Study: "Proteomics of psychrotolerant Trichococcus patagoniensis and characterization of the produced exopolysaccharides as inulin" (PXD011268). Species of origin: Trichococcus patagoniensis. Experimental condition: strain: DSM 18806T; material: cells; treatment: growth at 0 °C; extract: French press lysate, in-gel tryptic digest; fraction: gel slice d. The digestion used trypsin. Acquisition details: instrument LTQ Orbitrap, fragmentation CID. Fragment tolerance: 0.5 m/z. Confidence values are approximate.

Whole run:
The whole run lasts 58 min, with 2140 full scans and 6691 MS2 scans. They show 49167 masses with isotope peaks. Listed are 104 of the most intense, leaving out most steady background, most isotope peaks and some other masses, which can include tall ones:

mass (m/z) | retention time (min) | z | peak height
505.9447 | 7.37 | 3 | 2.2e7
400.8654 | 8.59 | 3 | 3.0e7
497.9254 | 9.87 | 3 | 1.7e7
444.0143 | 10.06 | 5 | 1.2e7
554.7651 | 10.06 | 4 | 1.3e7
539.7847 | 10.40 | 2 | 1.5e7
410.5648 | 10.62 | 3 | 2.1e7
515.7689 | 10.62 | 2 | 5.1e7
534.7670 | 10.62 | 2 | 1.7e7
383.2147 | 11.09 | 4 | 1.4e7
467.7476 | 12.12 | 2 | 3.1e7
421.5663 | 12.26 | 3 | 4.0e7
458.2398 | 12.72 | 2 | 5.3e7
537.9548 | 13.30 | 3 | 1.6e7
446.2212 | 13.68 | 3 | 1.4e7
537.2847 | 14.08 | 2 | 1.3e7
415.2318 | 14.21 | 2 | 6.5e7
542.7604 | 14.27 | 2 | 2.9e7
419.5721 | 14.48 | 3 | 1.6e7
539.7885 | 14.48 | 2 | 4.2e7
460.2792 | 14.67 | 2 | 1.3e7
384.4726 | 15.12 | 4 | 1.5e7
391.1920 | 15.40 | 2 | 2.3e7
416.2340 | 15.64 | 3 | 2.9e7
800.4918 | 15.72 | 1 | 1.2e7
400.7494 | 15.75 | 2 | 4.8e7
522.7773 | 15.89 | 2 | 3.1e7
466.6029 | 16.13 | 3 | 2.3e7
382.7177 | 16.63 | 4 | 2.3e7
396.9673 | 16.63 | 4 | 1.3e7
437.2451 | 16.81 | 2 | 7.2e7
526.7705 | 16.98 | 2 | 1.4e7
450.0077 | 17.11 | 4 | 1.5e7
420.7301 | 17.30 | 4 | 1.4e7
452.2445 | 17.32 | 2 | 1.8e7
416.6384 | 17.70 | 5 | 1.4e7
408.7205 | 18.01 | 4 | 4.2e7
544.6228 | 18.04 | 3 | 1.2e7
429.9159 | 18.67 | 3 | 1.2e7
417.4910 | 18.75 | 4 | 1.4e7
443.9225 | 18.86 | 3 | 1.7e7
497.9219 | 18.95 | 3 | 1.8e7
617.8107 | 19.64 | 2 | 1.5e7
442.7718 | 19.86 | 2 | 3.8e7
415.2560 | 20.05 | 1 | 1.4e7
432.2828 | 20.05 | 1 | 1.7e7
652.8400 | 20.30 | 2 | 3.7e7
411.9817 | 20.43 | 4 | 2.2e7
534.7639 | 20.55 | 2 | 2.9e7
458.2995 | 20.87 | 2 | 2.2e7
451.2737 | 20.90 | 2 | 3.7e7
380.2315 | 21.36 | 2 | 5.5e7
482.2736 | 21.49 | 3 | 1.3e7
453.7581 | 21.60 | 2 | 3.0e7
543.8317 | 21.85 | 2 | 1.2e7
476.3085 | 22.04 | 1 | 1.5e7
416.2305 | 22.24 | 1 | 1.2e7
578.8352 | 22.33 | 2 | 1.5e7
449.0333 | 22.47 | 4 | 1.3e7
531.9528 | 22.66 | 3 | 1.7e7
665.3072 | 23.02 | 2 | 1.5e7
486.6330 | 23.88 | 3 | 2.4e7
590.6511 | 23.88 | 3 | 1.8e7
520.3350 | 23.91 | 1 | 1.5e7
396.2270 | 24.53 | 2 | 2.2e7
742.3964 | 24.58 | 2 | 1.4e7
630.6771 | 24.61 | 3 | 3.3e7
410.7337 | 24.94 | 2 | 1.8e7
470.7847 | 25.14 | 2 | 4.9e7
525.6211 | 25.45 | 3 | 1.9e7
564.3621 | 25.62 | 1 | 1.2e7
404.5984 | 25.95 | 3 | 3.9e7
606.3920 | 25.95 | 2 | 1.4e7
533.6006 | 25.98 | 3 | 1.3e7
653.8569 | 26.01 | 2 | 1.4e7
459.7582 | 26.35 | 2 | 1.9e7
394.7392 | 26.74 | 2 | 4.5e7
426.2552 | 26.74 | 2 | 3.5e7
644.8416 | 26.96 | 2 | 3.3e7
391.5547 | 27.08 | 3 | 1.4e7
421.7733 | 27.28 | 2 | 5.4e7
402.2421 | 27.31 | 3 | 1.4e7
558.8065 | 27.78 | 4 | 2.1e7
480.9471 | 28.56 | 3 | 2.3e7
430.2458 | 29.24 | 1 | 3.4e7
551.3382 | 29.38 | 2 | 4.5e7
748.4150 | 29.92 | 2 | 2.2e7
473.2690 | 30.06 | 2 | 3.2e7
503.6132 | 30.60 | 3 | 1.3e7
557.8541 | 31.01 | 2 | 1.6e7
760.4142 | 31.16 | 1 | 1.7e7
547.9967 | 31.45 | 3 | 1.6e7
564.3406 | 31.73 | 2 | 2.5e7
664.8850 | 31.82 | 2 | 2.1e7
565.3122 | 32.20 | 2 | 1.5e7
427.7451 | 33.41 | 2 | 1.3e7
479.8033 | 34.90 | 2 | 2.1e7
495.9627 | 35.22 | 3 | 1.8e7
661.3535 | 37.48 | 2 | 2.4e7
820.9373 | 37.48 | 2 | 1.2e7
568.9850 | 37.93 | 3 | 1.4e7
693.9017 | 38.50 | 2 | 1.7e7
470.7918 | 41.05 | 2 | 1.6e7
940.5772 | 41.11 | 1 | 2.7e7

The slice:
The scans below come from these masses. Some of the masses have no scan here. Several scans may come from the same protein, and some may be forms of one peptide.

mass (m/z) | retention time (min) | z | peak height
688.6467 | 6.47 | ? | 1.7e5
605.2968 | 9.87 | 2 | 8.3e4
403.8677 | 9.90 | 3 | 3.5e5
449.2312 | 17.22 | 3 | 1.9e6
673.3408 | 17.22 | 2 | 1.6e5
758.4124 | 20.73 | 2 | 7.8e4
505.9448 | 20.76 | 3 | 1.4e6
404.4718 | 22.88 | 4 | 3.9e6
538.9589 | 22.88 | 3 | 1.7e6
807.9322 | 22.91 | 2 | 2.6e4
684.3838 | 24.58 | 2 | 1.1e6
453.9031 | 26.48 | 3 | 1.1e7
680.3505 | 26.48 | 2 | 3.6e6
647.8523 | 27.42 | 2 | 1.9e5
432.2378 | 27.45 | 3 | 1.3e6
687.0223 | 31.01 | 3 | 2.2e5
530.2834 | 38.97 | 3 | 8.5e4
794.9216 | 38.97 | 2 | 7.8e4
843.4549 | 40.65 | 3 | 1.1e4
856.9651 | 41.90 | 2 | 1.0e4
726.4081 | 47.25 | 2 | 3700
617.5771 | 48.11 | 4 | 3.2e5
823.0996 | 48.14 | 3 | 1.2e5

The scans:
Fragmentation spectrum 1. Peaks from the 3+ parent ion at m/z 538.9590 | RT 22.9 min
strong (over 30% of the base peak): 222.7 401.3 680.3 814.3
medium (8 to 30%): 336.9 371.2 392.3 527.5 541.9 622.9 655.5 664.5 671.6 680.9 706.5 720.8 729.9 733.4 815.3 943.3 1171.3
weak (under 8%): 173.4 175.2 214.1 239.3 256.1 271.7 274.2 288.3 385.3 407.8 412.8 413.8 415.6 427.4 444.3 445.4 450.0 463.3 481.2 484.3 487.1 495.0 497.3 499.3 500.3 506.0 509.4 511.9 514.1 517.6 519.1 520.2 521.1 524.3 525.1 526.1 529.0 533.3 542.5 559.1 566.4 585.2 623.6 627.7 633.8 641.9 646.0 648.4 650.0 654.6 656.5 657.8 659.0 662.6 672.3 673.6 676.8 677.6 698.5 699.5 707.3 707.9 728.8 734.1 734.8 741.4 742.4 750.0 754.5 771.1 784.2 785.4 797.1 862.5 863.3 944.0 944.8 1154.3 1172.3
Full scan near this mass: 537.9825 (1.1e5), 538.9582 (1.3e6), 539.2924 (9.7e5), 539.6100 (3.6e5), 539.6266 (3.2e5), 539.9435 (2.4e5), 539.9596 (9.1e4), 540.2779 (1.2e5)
Possible sequences:
1) VRDLTNDELDRIR	99%
Source protein: Small ribosomal subunit protein uS13 (rpsM, A0A2T5IP93)
Fragment ions:
- y6(2+), 401.3
- b7, 814.3
- y11(2+), 680.3
- y3(2+), 222.7
- b11(2+), 664.5
- y10(2+), 622.9
- b12(2+), 720.8
- b10, 1171.3
- y5(2+), 336.9
- y6-H2O(2+), 392.3
- y11-H2O(2+) or y11-NH3(2+), 671.6
- b7 13C, 815.3
- b8, 943.3
- b11-H2O(2+) or y5-NH3, 655.5
- b3, 371.2
- b10 13C, 1172.3
- y5, 672.3
- b2, 256.1
- y3, 444.3
- b5, 585.2
- b4, 484.3

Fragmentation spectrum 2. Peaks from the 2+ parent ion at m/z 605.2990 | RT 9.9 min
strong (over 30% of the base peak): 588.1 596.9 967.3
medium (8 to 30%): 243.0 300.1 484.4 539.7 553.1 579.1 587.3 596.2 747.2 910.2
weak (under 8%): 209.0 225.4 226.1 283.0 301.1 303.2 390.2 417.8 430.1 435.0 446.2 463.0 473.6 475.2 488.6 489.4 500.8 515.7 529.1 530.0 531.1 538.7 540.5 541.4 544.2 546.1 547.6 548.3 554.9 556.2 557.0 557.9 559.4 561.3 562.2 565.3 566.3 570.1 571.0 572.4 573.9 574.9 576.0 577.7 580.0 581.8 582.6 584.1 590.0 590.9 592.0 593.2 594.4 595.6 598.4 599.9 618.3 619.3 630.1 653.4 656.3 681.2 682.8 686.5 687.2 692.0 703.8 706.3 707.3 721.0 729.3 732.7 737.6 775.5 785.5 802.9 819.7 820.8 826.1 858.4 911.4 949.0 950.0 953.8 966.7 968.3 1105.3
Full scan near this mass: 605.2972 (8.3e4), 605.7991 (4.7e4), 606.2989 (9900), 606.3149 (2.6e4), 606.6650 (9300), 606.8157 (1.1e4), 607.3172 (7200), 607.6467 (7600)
Possible sequences:
1) NQGYEEVSKR	99%
Source protein: Helix-turn-helix protein (C8U37_104135, A0A2T5INV2)
Fragment ions:
- y8, 967.3
- y9-H2O(2+) or y9-NH3(2+), 539.7
- b2, 243.0
- y8(2+), 484.4
- y6, 747.2
- b3, 300.1
- y7, 910.2
- p-H2O(2+), 596.2
- y3, 390.2
- y4, 489.4
- b5, 592.0
- y5, 618.3
- y8 13C, 968.3
- b2-NH3, 226.1
- y6-H2O, 729.3
- b3-NH3, 283.0
- b6, 721.0
- b5 13C, 593.2
- y5 13C, 619.3

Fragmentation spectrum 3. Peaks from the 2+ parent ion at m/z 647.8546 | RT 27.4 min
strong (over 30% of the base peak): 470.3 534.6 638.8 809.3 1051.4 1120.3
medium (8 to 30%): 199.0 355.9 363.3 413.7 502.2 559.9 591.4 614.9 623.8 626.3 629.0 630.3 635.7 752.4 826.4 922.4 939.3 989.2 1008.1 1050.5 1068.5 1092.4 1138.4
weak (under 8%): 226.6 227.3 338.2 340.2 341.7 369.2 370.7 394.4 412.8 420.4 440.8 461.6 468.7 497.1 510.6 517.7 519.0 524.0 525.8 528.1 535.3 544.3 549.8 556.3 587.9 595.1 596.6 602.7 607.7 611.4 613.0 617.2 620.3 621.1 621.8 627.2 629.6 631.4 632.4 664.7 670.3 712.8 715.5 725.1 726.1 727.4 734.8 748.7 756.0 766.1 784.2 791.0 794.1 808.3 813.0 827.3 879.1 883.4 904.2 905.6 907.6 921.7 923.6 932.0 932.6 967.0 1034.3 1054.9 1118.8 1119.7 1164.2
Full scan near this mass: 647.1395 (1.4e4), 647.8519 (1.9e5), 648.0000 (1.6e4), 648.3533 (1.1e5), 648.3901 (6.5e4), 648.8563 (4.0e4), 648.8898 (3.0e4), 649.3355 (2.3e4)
Possible sequences:
1) LIEIGSYRGMR	99%
Source protein: Small ribosomal subunit protein uS13 (rpsM, A0A2T5IP93)
Fragment ions:
- y8(2+), 470.3
- p-H2O(2+), 638.8
- b10, 1120.3
- y7-NH3, 809.3
- y9-NH3, 1051.4
- y9(2+), 534.6
- y7, 826.4
- y8-NH3, 922.4
- b3, 355.9
- y10(2+), 591.4
- a10, 1092.4
- b9, 989.2
- y9, 1068.5
- y8, 939.3
- y4-NH3, 502.2
- y7(2+), 413.7
- y3, 363.3
- a2, 199.0
- y9-H2O, 1050.5
- y4, 519.0
- y7-H2O, 808.3
- y8-NH3 13C, 923.6
- y7 13C, 827.3
- b3-H2O, 338.2

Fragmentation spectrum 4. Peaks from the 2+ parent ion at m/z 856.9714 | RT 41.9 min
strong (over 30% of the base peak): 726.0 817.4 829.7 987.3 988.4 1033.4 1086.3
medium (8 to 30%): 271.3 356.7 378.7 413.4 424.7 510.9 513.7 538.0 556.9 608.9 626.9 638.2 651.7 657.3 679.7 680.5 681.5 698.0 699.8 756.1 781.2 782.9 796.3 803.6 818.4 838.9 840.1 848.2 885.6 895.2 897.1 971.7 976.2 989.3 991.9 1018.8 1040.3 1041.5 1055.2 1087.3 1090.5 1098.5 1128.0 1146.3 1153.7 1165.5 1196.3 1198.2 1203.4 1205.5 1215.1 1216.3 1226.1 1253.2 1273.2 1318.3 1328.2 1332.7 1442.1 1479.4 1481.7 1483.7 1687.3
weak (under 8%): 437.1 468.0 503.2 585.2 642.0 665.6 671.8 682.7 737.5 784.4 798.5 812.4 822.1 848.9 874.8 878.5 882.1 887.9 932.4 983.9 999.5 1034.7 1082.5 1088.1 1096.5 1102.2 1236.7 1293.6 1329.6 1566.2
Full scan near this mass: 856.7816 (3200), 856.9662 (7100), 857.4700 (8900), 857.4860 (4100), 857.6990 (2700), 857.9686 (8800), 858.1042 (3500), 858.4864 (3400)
Possible sequences:
1) AAEIIEVGIHGLEFSK	99%
Source protein: Helix-turn-helix protein (C8U37_104135, A0A2T5INV2)
Fragment ions:
- y9, 987.3
- y10, 1086.3
- y7, 817.4
- b10, 1033.4
- b7, 726.0
- y7 13C, 818.4
- b13, 1332.7
- b12, 1203.4
- b6, 626.9
- y10 13C, 1087.3
- b11, 1090.5
- b14, 1479.4
- y15-H2O(2+), 812.4

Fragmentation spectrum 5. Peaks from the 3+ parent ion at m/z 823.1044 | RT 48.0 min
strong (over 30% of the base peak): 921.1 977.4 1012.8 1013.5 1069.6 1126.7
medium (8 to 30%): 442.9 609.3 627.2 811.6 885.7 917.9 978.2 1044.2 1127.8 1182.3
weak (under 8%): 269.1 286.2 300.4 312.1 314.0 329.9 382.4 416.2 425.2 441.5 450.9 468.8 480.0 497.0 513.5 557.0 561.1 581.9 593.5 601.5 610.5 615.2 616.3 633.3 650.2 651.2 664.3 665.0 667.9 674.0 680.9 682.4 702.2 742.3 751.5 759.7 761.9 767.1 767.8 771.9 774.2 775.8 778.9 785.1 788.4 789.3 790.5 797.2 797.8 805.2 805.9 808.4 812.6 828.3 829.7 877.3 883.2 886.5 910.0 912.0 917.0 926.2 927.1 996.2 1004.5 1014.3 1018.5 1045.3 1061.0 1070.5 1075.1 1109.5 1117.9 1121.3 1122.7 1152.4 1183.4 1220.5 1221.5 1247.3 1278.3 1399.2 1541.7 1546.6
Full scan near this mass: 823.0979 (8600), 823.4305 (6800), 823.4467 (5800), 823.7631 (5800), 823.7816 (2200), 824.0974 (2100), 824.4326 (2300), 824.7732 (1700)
Possible sequences:
1) NTNIAIADIAHLVGFQSPSHFSK	99%
Source protein: Helix-turn-helix protein (C8U37_104135, A0A2T5INV2)
Fragment ions:
- y19(2+), 1012.8
- y21(2+), 1126.7
- y17(2+), 921.1
- y18(2+), 977.4
- y20(2+), 1069.6
- y16(2+), 885.7
- b6, 627.2
- b4, 442.9
- b20(2+), 1044.2
- b6-H2O, 609.3
- y10, 1121.3
- b3, 329.9
- y7, 789.3
- b15(2+), 775.8
- y14, 1541.7
- y11, 1220.5

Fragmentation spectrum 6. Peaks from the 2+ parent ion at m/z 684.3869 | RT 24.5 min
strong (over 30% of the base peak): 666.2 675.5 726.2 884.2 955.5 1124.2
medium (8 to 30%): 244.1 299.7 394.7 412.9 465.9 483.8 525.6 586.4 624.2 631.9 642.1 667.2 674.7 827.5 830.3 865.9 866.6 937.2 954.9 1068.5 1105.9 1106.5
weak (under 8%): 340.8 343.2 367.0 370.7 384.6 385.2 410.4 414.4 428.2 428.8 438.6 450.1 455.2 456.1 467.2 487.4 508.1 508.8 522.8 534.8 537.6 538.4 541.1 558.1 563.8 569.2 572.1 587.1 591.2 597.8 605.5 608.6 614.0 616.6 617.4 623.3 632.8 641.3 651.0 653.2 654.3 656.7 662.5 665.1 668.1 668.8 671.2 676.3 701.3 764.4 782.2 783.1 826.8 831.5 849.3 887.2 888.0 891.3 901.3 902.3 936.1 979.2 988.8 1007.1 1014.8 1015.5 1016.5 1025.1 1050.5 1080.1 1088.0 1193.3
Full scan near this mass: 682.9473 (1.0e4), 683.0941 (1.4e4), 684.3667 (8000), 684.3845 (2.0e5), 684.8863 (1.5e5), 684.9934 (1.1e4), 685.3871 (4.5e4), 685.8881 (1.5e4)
Possible sequences:
1) EGLIAGTPAGSAVPK	99%
Source protein: Orotidine 5'-phosphate decarboxylase (pyrF, A0A2T5IL24)
Fragment ions:
- y10, 884.2
- y8, 726.2
- b13, 1124.2
- y11, 955.5
- p-H2O(2+), 675.5
- b5, 483.8
- b7, 642.1
- b7-H2O, 624.2
- b5-H2O, 465.9
- y12, 1068.5
- y9, 827.5
- b13-H2O, 1106.5
- b3, 299.7
- b4, 412.9
- y12-H2O(2+), 525.6
- y2, 244.1
- a5, 456.1
- y3, 343.2
- y12-H2O, 1050.5
- b10-H2O, 849.3
- y6, 558.1

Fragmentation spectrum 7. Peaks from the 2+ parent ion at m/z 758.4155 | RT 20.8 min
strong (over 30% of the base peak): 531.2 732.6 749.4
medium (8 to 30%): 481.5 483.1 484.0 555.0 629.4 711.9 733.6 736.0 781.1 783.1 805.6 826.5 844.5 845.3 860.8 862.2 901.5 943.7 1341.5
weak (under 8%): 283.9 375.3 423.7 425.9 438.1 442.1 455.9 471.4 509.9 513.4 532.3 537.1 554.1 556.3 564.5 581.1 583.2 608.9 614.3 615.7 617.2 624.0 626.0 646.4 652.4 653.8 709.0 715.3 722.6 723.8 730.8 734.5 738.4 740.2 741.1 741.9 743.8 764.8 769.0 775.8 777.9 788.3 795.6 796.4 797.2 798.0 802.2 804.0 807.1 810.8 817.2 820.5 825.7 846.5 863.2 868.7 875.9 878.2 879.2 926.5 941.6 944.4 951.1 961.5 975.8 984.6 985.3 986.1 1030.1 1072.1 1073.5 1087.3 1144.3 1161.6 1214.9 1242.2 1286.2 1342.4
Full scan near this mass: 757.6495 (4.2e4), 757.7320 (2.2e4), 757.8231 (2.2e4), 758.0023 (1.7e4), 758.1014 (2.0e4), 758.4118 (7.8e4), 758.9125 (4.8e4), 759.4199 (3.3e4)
Possible sequences:
1) VLAAAEVSEDTRVR	99%
Source protein: Small ribosomal subunit protein uS13 (rpsM, A0A2T5IP93)
Fragment ions:
- y4, 531.2
- p-H2O(2+), 749.4
- y7, 862.2
- b13, 1341.5
- b6, 555.0
- y8(2+), 481.5
- y4 13C, 532.3
- b6-H2O, 537.1
- b10, 985.3
- y7 13C, 863.2
- y10, 1161.6
- b3, 283.9
- b13 13C, 1342.4

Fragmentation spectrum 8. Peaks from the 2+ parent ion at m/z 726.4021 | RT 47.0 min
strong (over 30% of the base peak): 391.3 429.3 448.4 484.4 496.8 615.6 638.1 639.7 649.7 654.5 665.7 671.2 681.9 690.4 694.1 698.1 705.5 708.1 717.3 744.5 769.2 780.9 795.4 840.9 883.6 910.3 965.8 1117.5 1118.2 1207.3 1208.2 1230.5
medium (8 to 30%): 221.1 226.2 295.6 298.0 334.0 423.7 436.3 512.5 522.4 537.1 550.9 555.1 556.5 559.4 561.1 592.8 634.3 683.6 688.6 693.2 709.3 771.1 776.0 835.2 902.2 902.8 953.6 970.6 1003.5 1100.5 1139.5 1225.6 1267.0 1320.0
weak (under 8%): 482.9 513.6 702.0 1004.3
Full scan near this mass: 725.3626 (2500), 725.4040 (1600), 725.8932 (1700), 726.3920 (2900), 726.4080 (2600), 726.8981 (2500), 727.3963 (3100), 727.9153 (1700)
Possible sequences:
1) LIDSLDAYLGFPK	98%
Source protein: Manganese transport regulator (C8U37_1336, A0A2T5I825)
Fragment ions:
- y8, 910.3
- y7, 795.4
- p-H2O(2+), 717.3
- y3, 391.3
- b4, 429.3
- y9(2+), 512.5
- y5, 561.1
- y11, 1225.6

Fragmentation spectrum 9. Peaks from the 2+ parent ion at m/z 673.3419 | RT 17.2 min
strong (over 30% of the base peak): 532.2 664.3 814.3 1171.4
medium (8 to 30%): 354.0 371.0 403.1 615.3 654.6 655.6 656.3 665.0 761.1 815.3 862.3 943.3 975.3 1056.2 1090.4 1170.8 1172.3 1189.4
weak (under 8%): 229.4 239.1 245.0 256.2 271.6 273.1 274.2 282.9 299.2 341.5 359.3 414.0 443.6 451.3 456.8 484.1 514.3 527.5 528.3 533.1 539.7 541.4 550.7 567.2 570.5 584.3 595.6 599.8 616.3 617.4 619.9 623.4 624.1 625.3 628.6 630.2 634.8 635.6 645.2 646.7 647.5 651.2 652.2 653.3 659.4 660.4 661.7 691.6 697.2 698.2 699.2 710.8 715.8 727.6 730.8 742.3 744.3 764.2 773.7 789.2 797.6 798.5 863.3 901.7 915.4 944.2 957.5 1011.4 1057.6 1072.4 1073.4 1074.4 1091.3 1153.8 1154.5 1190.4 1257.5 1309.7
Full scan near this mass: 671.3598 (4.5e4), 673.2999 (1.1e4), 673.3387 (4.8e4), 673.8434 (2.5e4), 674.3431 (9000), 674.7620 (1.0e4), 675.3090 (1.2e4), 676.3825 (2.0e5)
Against scan 1, this peptide measures about 269.19 Da lighter. Shared peaks include scan 1's b2, b3, b4, b7, b8 and b10. Moved by the same mass: that scan's y5 to 403.1 (y3 here).
Possible sequences:
1) VRDLTNDELDR	99%
Source protein: Small ribosomal subunit protein uS13 (rpsM, A0A2T5IP93)
Fragment ions:
- b7, 814.3
- y4, 532.2
- b10, 1171.4
- p-H2O(2+), 664.3
- y9, 1090.4
- b8, 943.3
- y8, 975.3
- b10 13C, 1172.3
- b3, 371.0
- y7, 862.3
- y3, 403.1
- y6, 761.1
- b3-NH3, 354.0
- b7 13C, 815.3
- b2-NH3, 239.1
- y9-NH3, 1073.4
- b4, 484.1
- y9-H2O, 1072.4
- b8 13C, 944.2
- b10-NH3, 1154.5
- a8, 915.4
- y7 13C, 863.3
- b2, 256.2
- y9 13C, 1091.3
- y4 13C, 533.1
- b5-H2O, 567.2
- y9-NH3 13C, 1074.4
- y5-NH3, 630.2

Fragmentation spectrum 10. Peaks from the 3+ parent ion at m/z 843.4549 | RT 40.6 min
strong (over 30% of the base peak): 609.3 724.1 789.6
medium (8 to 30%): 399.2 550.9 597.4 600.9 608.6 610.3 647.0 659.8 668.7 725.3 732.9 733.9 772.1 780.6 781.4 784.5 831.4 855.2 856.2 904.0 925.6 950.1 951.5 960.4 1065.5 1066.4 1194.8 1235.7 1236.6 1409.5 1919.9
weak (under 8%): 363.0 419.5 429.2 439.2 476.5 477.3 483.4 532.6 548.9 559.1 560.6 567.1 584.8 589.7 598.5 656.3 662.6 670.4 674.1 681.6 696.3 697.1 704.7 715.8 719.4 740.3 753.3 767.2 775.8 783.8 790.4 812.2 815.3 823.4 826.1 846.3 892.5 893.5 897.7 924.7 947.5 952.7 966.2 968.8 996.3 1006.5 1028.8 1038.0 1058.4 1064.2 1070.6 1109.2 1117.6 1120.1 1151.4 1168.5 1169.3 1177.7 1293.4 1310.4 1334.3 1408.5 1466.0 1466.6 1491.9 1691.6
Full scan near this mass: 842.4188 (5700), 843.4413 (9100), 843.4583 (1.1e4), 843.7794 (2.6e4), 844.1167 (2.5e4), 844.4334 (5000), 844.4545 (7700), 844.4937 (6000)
Possible sequences: no reliable match

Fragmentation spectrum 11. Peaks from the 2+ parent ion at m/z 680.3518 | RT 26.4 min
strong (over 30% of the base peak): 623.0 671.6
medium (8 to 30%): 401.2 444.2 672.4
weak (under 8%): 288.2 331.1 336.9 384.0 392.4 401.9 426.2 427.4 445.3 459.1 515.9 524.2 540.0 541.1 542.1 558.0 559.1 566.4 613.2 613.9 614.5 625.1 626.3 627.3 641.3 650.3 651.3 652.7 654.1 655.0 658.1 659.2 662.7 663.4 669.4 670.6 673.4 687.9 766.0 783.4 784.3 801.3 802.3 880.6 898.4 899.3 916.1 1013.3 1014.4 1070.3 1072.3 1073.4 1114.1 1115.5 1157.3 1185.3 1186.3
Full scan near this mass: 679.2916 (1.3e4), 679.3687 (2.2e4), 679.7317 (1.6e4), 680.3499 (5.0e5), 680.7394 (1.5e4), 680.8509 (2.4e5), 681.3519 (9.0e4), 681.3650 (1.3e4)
Possible sequences:
1) DLTNDELDRIR	99%
Source protein: Small ribosomal subunit protein uS13 (rpsM, A0A2T5IP93)
Fragment ions:
- y10(2+), 623.0
- p-H2O(2+), 671.6
- y3 or b4, 444.2
- y6(2+), 401.2
- b10, 1185.3
- b10 13C, 1186.3
- y2, 288.2
- b9, 1072.3

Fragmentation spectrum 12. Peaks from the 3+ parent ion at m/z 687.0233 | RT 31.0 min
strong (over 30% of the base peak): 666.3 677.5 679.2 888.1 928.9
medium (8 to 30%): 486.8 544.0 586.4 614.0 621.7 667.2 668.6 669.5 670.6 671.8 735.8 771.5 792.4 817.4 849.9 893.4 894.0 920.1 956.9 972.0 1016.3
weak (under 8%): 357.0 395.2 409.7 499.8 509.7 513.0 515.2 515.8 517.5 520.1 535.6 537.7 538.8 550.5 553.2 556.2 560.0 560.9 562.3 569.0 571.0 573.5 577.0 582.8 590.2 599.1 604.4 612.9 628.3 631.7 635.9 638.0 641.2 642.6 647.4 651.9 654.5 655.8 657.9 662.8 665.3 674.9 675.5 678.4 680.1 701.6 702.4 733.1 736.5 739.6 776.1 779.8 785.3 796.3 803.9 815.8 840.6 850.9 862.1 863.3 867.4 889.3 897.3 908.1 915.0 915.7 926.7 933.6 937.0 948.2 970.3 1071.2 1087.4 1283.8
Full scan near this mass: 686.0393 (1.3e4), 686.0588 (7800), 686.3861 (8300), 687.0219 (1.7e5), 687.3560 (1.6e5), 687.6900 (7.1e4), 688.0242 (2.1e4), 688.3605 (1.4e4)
Possible sequences:
1) TTASDILNRAQAEGNEIQK	99%
Source protein: ATP synthase subunit b (atpF, A0A2T5IN75)
Fragment ions:
- y17(2+), 928.9
- b13-H2O(2+), 677.5
- y8, 888.1
- y12(2+), 679.2
- b18(2+), 956.9
- b11(2+), 586.4
- y13(2+), 735.8
- y14(2+), 792.4
- y12-NH3(2+) or y12-H2O(2+), 670.6
- b12(2+), 621.7
- y9, 1016.3
- y16(2+), 893.4
- y15(2+), 849.9
- y7, 817.4
- y17-H2O(2+), 920.1
- b9(2+), 486.8
- b15(2+), 771.5
- y10(2+), 544.0
- y10, 1087.4
- y8 13C, 889.3

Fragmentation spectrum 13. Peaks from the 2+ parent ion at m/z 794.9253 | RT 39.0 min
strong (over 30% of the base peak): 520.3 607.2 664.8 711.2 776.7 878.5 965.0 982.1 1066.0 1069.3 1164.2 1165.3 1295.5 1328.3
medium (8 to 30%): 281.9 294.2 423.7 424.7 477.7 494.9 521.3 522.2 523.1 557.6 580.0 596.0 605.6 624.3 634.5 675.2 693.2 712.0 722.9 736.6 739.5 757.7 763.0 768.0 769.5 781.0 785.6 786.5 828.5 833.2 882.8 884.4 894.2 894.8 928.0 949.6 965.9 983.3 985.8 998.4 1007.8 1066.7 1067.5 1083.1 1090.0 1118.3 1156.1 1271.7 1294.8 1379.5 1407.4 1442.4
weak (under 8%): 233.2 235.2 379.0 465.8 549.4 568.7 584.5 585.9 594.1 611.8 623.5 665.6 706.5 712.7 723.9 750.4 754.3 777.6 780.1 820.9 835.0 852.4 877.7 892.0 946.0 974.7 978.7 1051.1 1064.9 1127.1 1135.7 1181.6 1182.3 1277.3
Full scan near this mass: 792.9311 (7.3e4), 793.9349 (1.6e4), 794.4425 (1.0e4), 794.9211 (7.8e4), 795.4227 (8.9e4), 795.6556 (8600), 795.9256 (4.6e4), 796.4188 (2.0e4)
Possible sequences:
1) LFYVTSGDVSLIM(ox)K	99%
Source protein: Helix-turn-helix protein (C8U37_104135, A0A2T5INV2)
Fragment ions:
- y5, 607.2
- y11, 1165.3
- y12, 1328.3
- b9, 982.1
- y8, 878.5
- b10, 1069.3
- y9, 965.0
- b12, 1295.5
- y12(2+), 664.8
- b6, 711.2
- y4, 520.3
- b13, 1442.4
- b9 13C, 983.3
- b7, 768.0
- b5, 624.3
- b6-H2O, 693.2
- y2, 294.2
- p-H2O(2+), 785.6
- b4, 523.1
- y9 13C, 965.9
- a5, 596.0
- y4 13C, 521.3
- b12-H2O, 1277.3
- b11, 1182.3

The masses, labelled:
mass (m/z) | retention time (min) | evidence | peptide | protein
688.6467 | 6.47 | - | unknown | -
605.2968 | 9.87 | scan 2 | NQGYEEVSKR | Helix-turn-helix protein (A0A2T5INV2)
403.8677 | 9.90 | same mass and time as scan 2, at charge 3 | NQGYEEVSKR | Helix-turn-helix protein (A0A2T5INV2)
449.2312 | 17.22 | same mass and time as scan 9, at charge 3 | VRDLTNDELDR | rpsM
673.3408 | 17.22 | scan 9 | VRDLTNDELDR | rpsM
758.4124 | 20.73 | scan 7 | VLAAAEVSEDTRVR | rpsM
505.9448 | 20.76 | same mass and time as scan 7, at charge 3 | VLAAAEVSEDTRVR | rpsM
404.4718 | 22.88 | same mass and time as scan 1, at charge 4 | VRDLTNDELDRIR | rpsM
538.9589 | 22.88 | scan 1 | VRDLTNDELDRIR | rpsM
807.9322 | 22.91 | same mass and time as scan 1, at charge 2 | VRDLTNDELDRIR | rpsM
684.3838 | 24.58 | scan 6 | EGLIAGTPAGSAVPK | pyrF
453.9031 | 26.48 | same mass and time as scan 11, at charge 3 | DLTNDELDRIR | rpsM
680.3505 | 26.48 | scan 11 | DLTNDELDRIR | rpsM
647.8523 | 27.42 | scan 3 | LIEIGSYRGMR | rpsM
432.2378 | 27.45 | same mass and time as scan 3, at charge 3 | LIEIGSYRGMR | rpsM
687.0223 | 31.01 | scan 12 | TTASDILNRAQAEGNEIQK | atpF
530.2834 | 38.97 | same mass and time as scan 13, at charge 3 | LFYVTSGDVSLIM(ox)K | Helix-turn-helix protein (A0A2T5INV2)
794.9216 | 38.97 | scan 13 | LFYVTSGDVSLIM(ox)K | Helix-turn-helix protein (A0A2T5INV2)
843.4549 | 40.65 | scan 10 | unknown | -
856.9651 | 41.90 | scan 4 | AAEIIEVGIHGLEFSK | Helix-turn-helix protein (A0A2T5INV2)
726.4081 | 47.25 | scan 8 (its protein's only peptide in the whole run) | LIDSLDAYLGFPK | Manganese transport regulator (A0A2T5I825) (rests on one peptide)
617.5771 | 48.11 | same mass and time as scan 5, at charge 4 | NTNIAIADIAHLVGFQSPSHFSK | Helix-turn-helix protein (A0A2T5INV2)
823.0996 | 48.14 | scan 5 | NTNIAIADIAHLVGFQSPSHFSK | Helix-turn-helix protein (A0A2T5INV2)

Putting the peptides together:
- Scans 1, 3, 7, 9 and 11: 5 peptides of Small ribosomal subunit protein uS13 (rpsM, A0A2T5IP93). These scans cover residues 33-57 and 80-90 of its 121 residues.
- Scans 2, 4, 5 and 13: 4 peptides of Helix-turn-helix protein (C8U37_104135, A0A2T5INV2). These scans cover residues 38-51, 80-95, 130-139 and 229-251 of its 270 residues.